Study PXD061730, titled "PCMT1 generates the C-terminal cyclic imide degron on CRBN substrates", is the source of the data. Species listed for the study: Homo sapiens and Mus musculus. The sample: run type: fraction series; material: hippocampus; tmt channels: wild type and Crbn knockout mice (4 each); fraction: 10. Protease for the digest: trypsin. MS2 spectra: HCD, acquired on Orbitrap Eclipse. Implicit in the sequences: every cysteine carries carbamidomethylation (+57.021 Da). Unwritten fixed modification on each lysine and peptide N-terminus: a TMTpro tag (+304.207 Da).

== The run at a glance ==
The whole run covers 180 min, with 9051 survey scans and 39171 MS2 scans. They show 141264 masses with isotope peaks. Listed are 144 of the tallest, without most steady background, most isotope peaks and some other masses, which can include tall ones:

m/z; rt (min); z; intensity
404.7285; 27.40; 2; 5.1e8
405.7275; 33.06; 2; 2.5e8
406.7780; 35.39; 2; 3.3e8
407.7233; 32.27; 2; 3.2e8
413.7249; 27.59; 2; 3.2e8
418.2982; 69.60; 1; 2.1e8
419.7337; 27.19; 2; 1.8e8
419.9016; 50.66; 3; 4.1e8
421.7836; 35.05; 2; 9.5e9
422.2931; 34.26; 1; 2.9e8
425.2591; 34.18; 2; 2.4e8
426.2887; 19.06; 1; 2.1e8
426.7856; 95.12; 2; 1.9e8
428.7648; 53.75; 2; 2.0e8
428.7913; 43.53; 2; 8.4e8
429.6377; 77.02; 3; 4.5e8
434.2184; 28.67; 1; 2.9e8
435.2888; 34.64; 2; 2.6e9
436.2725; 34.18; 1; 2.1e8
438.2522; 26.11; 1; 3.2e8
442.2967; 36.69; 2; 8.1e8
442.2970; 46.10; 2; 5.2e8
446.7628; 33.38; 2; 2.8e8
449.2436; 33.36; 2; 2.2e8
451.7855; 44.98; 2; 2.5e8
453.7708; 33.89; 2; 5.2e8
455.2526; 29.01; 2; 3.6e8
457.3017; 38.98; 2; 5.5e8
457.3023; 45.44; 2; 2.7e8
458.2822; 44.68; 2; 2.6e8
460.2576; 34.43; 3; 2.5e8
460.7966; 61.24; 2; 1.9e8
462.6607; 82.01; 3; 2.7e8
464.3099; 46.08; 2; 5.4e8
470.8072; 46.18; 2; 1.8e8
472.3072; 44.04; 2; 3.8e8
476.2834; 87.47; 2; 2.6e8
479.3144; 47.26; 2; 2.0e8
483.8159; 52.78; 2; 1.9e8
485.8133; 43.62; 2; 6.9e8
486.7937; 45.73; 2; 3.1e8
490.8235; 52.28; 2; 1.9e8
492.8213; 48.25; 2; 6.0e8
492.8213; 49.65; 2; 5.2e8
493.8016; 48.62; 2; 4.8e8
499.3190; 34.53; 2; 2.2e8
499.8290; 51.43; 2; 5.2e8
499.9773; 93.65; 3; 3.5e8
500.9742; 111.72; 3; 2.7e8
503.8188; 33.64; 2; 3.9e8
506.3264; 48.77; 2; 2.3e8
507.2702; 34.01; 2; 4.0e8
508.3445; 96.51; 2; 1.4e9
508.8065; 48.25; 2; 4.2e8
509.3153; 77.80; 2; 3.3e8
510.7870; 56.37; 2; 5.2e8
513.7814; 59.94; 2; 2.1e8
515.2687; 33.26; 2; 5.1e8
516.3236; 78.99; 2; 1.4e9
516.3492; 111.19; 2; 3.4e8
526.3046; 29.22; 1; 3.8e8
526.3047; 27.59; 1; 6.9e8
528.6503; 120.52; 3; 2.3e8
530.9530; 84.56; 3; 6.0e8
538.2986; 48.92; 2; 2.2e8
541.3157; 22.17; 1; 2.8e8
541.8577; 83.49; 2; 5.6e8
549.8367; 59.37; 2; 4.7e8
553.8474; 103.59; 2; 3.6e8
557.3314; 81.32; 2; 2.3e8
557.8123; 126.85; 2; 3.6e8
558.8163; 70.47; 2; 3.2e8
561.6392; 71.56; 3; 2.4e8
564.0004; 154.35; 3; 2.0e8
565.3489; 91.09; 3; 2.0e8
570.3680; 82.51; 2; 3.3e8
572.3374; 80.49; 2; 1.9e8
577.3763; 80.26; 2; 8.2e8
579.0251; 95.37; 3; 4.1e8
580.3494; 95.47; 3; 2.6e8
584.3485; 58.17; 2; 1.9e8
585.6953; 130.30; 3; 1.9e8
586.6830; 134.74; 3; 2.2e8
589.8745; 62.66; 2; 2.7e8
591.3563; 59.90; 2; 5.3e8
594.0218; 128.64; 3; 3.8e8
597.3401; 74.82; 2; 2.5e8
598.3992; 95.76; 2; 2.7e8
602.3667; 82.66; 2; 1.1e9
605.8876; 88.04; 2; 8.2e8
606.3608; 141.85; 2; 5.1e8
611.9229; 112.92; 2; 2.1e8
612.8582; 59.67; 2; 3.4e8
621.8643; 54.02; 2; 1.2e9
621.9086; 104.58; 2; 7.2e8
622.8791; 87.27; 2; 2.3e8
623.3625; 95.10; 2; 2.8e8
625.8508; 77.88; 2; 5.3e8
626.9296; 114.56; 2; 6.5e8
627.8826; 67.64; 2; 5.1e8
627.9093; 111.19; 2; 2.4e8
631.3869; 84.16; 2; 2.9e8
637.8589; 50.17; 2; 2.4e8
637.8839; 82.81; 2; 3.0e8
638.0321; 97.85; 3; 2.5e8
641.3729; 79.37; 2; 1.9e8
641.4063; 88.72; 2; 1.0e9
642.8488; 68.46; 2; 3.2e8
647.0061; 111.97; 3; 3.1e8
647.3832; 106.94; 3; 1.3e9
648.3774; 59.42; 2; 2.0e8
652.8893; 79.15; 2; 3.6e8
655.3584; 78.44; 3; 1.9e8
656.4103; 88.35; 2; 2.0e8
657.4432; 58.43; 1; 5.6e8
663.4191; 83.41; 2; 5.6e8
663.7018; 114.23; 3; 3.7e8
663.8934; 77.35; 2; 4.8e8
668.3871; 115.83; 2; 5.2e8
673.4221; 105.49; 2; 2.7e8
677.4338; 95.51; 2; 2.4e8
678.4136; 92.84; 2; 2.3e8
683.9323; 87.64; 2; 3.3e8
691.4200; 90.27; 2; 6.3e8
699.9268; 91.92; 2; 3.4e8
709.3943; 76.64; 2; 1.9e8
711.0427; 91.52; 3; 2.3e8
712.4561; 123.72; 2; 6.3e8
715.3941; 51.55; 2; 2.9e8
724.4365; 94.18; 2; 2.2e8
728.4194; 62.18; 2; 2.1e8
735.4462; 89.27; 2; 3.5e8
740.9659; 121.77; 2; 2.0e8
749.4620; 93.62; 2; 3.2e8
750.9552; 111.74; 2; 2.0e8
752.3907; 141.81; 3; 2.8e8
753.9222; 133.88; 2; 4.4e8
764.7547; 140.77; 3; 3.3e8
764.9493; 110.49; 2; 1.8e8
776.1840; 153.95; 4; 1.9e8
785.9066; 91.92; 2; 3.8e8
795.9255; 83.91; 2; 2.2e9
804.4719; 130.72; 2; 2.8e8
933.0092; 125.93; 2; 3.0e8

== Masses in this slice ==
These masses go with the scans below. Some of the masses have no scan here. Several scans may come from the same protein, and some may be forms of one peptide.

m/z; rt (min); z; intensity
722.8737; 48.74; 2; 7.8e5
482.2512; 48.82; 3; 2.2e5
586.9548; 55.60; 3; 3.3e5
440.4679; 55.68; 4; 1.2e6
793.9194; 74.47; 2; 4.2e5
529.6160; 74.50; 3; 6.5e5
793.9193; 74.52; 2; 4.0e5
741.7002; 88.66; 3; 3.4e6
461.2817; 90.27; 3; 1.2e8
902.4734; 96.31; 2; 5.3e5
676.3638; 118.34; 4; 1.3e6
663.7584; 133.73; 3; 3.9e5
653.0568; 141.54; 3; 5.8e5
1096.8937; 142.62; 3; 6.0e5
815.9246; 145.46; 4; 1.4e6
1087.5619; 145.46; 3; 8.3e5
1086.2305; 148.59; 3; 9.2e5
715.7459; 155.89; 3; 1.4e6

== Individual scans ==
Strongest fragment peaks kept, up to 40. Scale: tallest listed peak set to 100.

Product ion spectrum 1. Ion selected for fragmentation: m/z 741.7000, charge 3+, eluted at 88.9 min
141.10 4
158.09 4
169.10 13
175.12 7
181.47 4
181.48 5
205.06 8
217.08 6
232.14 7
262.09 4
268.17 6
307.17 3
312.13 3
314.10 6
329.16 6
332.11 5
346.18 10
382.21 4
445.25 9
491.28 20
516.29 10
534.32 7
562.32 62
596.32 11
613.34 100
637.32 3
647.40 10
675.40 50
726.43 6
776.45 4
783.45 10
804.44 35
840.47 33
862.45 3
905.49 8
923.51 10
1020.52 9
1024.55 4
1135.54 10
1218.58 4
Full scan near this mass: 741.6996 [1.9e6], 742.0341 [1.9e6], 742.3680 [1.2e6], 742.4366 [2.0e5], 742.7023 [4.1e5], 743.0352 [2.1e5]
Peptide: GEAIETDDTM(+15.99)GGIPAVNGR - firm
From: Phosphatidylinositol 4-phosphate 5-kinase type-1 gamma (Pip5k1c, O70161)
Peak annotations: 175.12: y1, 232.14: y2, 346.18: y3, 445.25: y4, 516.29: y5, 613.34: y6, 307.17: y6^2, 726.43: y7, 783.45: y8, 840.47: y9, 491.28: b2, 562.32: b3, 675.40: b4, 804.44: b5, 905.49: b6, 1020.52: b7, 1135.54: b8, 158.09: y1-NH3, 329.16: y3-NH3, 596.32: y6-NH3, 923.51: y10-CH4SO, 1024.55: y11-CH4SO, 1218.58: b9-H2O, 534.32: a3, 647.40: a4, 776.45: a5, 141.10: int PA-CO, 169.10: int PA, 205.06: int M(+15.99)G, 217.08: int TD, 262.09: int M(+15.99)GG, 268.17: int GIP, 314.10: int TDD-H2O, 332.11: int TDD, 382.21: int PAVN

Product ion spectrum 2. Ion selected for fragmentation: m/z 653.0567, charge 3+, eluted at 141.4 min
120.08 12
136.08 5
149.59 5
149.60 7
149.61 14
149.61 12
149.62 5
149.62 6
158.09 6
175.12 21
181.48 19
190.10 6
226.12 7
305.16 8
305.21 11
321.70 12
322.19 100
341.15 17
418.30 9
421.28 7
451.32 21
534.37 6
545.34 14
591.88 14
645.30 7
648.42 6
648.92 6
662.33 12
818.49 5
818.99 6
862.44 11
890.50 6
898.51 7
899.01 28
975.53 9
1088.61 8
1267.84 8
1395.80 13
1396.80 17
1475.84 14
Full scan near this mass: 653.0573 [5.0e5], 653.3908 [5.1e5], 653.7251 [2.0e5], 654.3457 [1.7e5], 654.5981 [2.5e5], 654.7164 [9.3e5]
Peptide: TRPPLLISLPQDFR - firm
From: Partitioning defective 6 homolog alpha (Pard6a, Q9Z101)
Peak annotations: 175.12: y1, 322.19: y2, 662.33: y5, 862.44: y7, 975.53: y8, 1088.61: y9, 1395.80: y12, 591.88: b8^2, 648.42: b9^2, 818.49: b12^2, 158.09: y1-NH3, 305.16: y2-NH3, 645.30: y5-NH3, 545.34: b2-NH3, 321.70: b3-NH3^2, 534.37: a2, 226.12: int PQ, 341.15: int PQD, 421.28: int PPLL, 120.08: imm F, 305.21: cleaved tag, 648.92: b9^2 iso1, 818.99: b12^2 iso1, 1396.80: y12 iso1

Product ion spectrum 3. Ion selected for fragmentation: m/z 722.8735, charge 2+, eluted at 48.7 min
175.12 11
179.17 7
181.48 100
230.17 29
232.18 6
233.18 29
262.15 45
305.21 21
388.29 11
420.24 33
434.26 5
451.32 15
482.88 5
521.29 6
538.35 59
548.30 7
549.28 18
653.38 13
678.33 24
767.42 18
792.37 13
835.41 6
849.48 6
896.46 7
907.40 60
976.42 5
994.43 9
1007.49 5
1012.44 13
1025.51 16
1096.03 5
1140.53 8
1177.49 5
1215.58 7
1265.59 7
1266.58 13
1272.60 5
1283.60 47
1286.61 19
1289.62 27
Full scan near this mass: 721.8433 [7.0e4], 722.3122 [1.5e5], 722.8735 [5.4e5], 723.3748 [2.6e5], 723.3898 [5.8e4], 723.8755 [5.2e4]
Peptide: DEENDSK - firm
From: Cytoplasmic dynein 1 intermediate chain 2 (Dync1i2, O88487)
Peak annotations: 451.32: y1, 538.35: y2, 653.38: y3, 767.42: y4, 896.46: y5, 1025.51: y6, 420.24: b1, 549.28: b2, 678.33: b3, 792.37: b4, 907.40: b5, 994.43: b6, 1007.49: y6-H2O, 976.42: b6-H2O, 521.29: a2, 305.21: cleaved tag

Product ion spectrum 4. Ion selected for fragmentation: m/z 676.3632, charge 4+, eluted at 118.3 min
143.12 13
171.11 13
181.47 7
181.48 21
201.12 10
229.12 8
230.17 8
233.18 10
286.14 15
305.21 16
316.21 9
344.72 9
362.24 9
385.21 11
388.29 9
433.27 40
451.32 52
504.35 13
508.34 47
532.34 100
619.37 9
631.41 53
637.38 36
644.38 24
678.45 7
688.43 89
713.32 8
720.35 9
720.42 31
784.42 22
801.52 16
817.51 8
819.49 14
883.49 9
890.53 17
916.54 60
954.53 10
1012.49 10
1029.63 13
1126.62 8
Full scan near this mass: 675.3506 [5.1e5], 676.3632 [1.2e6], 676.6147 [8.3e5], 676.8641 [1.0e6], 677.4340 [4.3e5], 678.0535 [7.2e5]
Peptide: GAVVGIDLGTTNSCVAVM(+15.99)EGK - firm
From: Stress-70 protein, mitochondrial (Hspa9, P38647)
Peak annotations: 451.32: y1, 508.34: y2, 637.38: y3, 784.42: y4, 883.49: y5, 954.53: y6, 362.24: b1, 433.27: b2, 532.34: b3, 631.41: b4, 688.43: b5, 801.52: b6, 916.54: b7, 1029.63: b8, 619.37: y3-H2O, 720.42: y4-CH4SO, 819.49: y5-CH4SO, 890.53: y6-CH4SO, 504.35: a3, 143.12: int AV-CO, 171.11: int AV, 201.12: int ID-CO, 229.12: int ID, 286.14: int GID, 385.21: int VGID, 305.21: cleaved tag

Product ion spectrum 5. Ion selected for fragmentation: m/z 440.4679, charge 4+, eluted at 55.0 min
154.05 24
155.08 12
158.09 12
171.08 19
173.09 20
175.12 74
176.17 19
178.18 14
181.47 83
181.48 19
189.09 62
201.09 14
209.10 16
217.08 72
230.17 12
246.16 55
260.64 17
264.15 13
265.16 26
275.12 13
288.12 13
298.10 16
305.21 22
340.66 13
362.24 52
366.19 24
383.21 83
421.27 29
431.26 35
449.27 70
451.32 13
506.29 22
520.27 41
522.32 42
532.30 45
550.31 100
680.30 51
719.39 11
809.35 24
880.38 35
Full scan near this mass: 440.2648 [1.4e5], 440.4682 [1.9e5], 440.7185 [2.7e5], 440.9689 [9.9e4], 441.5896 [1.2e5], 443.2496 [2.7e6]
Peptide: GSTISEAECHHAR - firm
From: PHD finger protein 24 (Phf24, Q80TL4)
Peak annotations: 175.12: y1, 246.16: y2, 383.21: y3, 520.27: y4, 260.64: y4^2, 680.30: y5, 340.66: y5^2, 809.35: y6, 880.38: y7, 362.24: b1, 449.27: b2, 550.31: b3, 158.09: y1-NH3, 366.19: y3-NH3, 431.26: b2-H2O, 532.30: b3-H2O, 421.27: a2, 522.32: a3, 171.08: int ST-H2O, 173.09: int EA-CO, 189.09: int ST, 201.09: int EA, 209.10: int HA, 217.08: int SE, 275.12: int HH, 288.12: int SEA, 298.10: int CH, 305.21: cleaved tag

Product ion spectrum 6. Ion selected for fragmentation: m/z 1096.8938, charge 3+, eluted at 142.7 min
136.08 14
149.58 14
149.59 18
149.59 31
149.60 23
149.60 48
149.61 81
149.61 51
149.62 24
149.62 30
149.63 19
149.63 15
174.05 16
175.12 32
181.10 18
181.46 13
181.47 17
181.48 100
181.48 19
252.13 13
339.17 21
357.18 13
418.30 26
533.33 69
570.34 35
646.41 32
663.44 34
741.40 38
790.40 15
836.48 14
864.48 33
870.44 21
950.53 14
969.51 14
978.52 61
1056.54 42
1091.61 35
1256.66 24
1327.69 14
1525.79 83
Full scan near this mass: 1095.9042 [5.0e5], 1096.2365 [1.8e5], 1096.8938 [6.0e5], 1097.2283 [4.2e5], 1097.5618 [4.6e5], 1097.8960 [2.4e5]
Peptide: LDLW(+31.99)NLNNDTEVPTASISVEGNPALNR - good
From: Cytoplasmic dynein 1 intermediate chain 2 (Dync1i2, O88487)
Peak annotations: 175.12: y1, 570.34: y5, 741.40: y7, 870.44: y8, 969.51: y9, 1056.54: y10, 1256.66: y12, 1327.69: y13, 1525.79: y15, 418.30: b1, 533.33: b2, 646.41: b3, 864.48: b4, 978.52: b5, 1091.61: b6, 836.48: a4, 950.53: a5, 357.18: int PTAS

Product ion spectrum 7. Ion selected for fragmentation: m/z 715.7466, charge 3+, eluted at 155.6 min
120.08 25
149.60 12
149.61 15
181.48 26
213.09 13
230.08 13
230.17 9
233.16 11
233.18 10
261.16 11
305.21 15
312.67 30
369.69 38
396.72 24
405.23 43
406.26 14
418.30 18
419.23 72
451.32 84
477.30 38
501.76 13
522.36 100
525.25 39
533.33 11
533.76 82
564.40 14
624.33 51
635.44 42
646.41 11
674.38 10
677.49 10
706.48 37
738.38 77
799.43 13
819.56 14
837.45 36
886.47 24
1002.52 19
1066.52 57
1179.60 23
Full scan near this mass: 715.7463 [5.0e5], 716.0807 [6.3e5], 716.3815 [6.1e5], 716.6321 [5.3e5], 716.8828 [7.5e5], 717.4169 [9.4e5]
Peptide: TAM(+15.99)NVNDLFLAIAK - firm
From: Ras-related protein Rab-5B (Rab5b, P61021)
Peak annotations: 451.32: y1, 522.36: y2, 635.44: y3, 706.48: y4, 819.56: y5, 406.26: b1, 477.30: b2, 624.33: b3, 738.38: b4, 837.45: b5, 1066.52: b7, 1179.60: b8, 674.38: b4-CH4SO, 1002.52: b7-CH4SO, 230.08: int ND, 233.16: int LF-CO, 261.16: int LF, 120.08: imm F, 305.21: cleaved tag

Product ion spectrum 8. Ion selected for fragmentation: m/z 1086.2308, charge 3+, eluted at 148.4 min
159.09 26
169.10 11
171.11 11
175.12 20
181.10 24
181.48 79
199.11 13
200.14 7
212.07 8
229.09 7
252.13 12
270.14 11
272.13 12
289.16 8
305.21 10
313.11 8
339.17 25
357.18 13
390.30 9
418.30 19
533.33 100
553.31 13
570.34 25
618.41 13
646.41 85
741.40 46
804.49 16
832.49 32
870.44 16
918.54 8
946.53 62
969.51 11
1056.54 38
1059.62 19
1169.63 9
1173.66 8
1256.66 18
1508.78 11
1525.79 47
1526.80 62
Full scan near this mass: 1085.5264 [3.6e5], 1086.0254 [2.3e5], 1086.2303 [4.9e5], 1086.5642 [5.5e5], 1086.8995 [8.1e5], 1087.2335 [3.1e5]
Compared with scan 6, the neutral mass is about 31.99 Da lighter. Shared peaks include scan 6's y1, y5, y7, y8, y9, y10, y12 and y15. Shifted by that mass: that scan's b4 to 832.49, b5 to 946.53, b6 to 1059.62.
Peptide: LDLWNLNNDTEVPTASISVEGNPALNR - firm
From: Cytoplasmic dynein 1 intermediate chain 2 (Dync1i2, O88487)
Peak annotations: 175.12: y1, 289.16: y2, 570.34: y5, 741.40: y7, 870.44: y8, 969.51: y9, 1056.54: y10, 1169.63: y11, 1256.66: y12, 1525.79: y15, 418.30: b1, 533.33: b2, 646.41: b3, 832.49: b4, 946.53: b5, 1059.62: b6, 1173.66: b7, 272.13: y2-NH3, 553.31: y5-NH3, 1508.78: y15-NH3, 390.30: a1, 618.41: a3, 804.49: a4, 918.54: a5, 169.10: int PA, 171.11: int PT-CO, 181.10: int PT-H2O, 199.11: int PT, 229.09: int NN, 252.13: int PTA-H2O, 270.14: int PTA, 357.18: int PTAS, 159.09: imm W, 305.21: cleaved tag, 1526.80: y15 iso1

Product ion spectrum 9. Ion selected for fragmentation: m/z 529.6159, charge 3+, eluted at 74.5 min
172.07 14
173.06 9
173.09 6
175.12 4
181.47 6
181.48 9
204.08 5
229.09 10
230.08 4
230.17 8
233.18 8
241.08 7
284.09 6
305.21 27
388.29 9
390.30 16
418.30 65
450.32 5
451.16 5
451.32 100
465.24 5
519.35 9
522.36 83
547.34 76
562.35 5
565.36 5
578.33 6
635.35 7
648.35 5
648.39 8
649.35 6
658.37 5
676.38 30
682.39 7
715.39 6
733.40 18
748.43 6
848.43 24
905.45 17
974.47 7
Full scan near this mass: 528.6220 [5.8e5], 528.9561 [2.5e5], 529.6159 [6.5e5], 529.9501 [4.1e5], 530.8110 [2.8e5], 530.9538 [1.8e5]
Peptide: LEEGDGCAK - firm
From: Alpha-adducin (Add1, F8WHZ9)
Peak annotations: 451.32: y1, 522.36: y2, 682.39: y3, 418.30: b1, 547.34: b2, 676.38: b3, 733.40: b4, 848.43: b5, 905.45: b6, 658.37: b3-H2O, 715.39: b4-H2O, 390.30: a1, 519.35: a2, 648.39: a3, 173.06: int GD, 230.08: int GDG, 305.21: cleaved tag

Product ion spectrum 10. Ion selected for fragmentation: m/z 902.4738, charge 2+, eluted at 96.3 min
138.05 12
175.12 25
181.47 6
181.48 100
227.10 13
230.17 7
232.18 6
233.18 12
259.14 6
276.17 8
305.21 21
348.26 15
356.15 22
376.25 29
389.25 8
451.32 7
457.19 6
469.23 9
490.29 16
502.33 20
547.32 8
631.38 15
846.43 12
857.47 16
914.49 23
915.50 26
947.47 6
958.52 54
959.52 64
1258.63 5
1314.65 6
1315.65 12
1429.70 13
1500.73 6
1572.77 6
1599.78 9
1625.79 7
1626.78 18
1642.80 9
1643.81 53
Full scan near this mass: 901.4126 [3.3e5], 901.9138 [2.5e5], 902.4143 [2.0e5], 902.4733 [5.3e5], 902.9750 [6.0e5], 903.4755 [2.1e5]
Peptide: ANGPSDTPEEILTR - firm
From: Ribosomal protein S6 kinase alpha-1 (Rps6ka1, P18653)
Peak annotations: 175.12: y1, 276.17: y2, 389.25: y3, 502.33: y4, 631.38: y5, 857.47: y7, 958.52: y8, 1314.65: y12, 376.25: b1, 490.29: b2, 547.32: b3, 846.43: b6, 947.47: b7, 259.14: y2-NH3, 348.26: a1, 356.15: int PEE, 457.19: int TPEE, 469.23: int PEEI, 305.21: cleaved tag, 959.52: y8 iso1

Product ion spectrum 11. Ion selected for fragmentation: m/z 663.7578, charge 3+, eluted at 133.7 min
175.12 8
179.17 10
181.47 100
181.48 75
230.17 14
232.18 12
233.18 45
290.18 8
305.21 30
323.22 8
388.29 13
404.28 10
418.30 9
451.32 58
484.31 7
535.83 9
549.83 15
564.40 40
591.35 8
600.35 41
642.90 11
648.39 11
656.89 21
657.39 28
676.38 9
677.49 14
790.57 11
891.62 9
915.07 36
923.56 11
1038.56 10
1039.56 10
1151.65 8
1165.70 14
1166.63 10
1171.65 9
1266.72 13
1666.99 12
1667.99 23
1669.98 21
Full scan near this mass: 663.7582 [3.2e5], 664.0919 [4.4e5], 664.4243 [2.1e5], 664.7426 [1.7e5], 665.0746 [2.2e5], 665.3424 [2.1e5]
Peptide: KETMTLILK - firm
From: Ribosomal protein S6 kinase alpha-1 (Rps6ka1, P18653)
Peak annotations: 451.32: y1, 564.40: y2, 677.49: y3, 790.57: y4, 891.62: y5, 484.31: b3^2, 549.83: b4^2, 600.35: b5^2, 656.89: b6^2, 591.35: b5-H2O^2, 305.21: cleaved tag, 657.39: b6^2 iso1

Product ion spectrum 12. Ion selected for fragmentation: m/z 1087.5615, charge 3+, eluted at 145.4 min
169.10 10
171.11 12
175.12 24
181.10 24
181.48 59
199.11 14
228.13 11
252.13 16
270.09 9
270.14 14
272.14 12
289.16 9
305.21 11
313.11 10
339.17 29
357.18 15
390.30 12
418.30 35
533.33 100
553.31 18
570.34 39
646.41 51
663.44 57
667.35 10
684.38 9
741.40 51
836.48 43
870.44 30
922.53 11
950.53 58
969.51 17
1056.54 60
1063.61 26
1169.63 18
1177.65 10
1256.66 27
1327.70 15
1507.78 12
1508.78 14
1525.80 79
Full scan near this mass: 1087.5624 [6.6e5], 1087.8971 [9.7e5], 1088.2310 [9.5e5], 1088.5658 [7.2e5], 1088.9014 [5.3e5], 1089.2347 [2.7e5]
Relative to scan 8, this peptide measures about 3.99 Da heavier. Shared peaks include scan 8's y5, y7, y8, y9, y10, y11, y12 and y15. Shifted by that mass: scan 8's b4 to 836.48, b5 to 950.53, b6 to 1063.61, b7 to 1177.65.
Peptide: LDLW(+3.99)NLNNDTEVPTASISVEGNPALNR - good
From: Cytoplasmic dynein 1 intermediate chain 2 (Dync1i2, O88487)
Peak annotations: 175.12: y1, 289.16: y2, 570.34: y5, 684.38: y6, 741.40: y7, 870.44: y8, 969.51: y9, 1056.54: y10, 1169.63: y11, 1256.66: y12, 1327.70: y13, 1525.80: y15, 418.30: b1, 533.33: b2, 646.41: b3, 836.48: b4, 950.53: b5, 1063.61: b6, 1177.65: b7, 1507.78: b10, 272.14: y2-NH3, 553.31: y5-NH3, 667.35: y6-NH3, 1508.78: y15-NH3, 390.30: a1, 922.53: a5, 169.10: int PA, 171.11: int PT-CO, 181.10: int PT-H2O, 199.11: int PT, 228.13: int NL, 252.13: int PTA-H2O, 270.14: int PTA, 357.18: int PTAS, 305.21: cleaved tag

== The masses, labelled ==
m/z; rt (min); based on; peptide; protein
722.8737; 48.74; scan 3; DEENDSK; Dync1i2
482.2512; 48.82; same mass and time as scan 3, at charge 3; DEENDSK; Dync1i2
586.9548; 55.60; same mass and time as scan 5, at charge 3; GSTISEAECHHAR; Phf24
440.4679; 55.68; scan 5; GSTISEAECHHAR; Phf24
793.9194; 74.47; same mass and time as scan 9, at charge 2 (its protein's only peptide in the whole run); LEEGDGCAK; Add1 (rests on one peptide)
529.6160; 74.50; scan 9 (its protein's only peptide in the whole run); LEEGDGCAK; Add1 (rests on one peptide)
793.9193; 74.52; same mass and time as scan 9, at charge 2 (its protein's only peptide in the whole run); LEEGDGCAK; Add1 (rests on one peptide)
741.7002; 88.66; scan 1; GEAIETDDTM(+15.99)GGIPAVNGR; Pip5k1c
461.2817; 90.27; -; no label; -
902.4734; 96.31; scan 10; ANGPSDTPEEILTR; Rps6ka1
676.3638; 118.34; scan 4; GAVVGIDLGTTNSCVAVM(+15.99)EGK; Hspa9
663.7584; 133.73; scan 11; KETMTLILK; Rps6ka1
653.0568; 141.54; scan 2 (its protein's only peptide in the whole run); TRPPLLISLPQDFR; Pard6a (rests on one peptide)
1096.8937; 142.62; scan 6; LDLW(+31.99)NLNNDTEVPTASISVEGNPALNR; Dync1i2
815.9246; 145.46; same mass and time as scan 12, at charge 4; LDLW(+3.99)NLNNDTEVPTASISVEGNPALNR; Dync1i2
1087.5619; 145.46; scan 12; LDLW(+3.99)NLNNDTEVPTASISVEGNPALNR; Dync1i2
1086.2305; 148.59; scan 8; LDLWNLNNDTEVPTASISVEGNPALNR; Dync1i2
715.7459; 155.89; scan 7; TAM(+15.99)NVNDLFLAIAK; Rab5b

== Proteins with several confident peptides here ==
- Scans 3, 6, 8 and 12: 2 peptides of Cytoplasmic dynein 1 intermediate chain 2 (Dync1i2, O88487). These scans cover residues 170-176 and 523-549 of its 612 residues.
- Scans 10 and 11: 2 peptides of Ribosomal protein S6 kinase alpha-1 (Rps6ka1, P18653). These scans cover residues 257-265 and 604-617 of its 724 residues.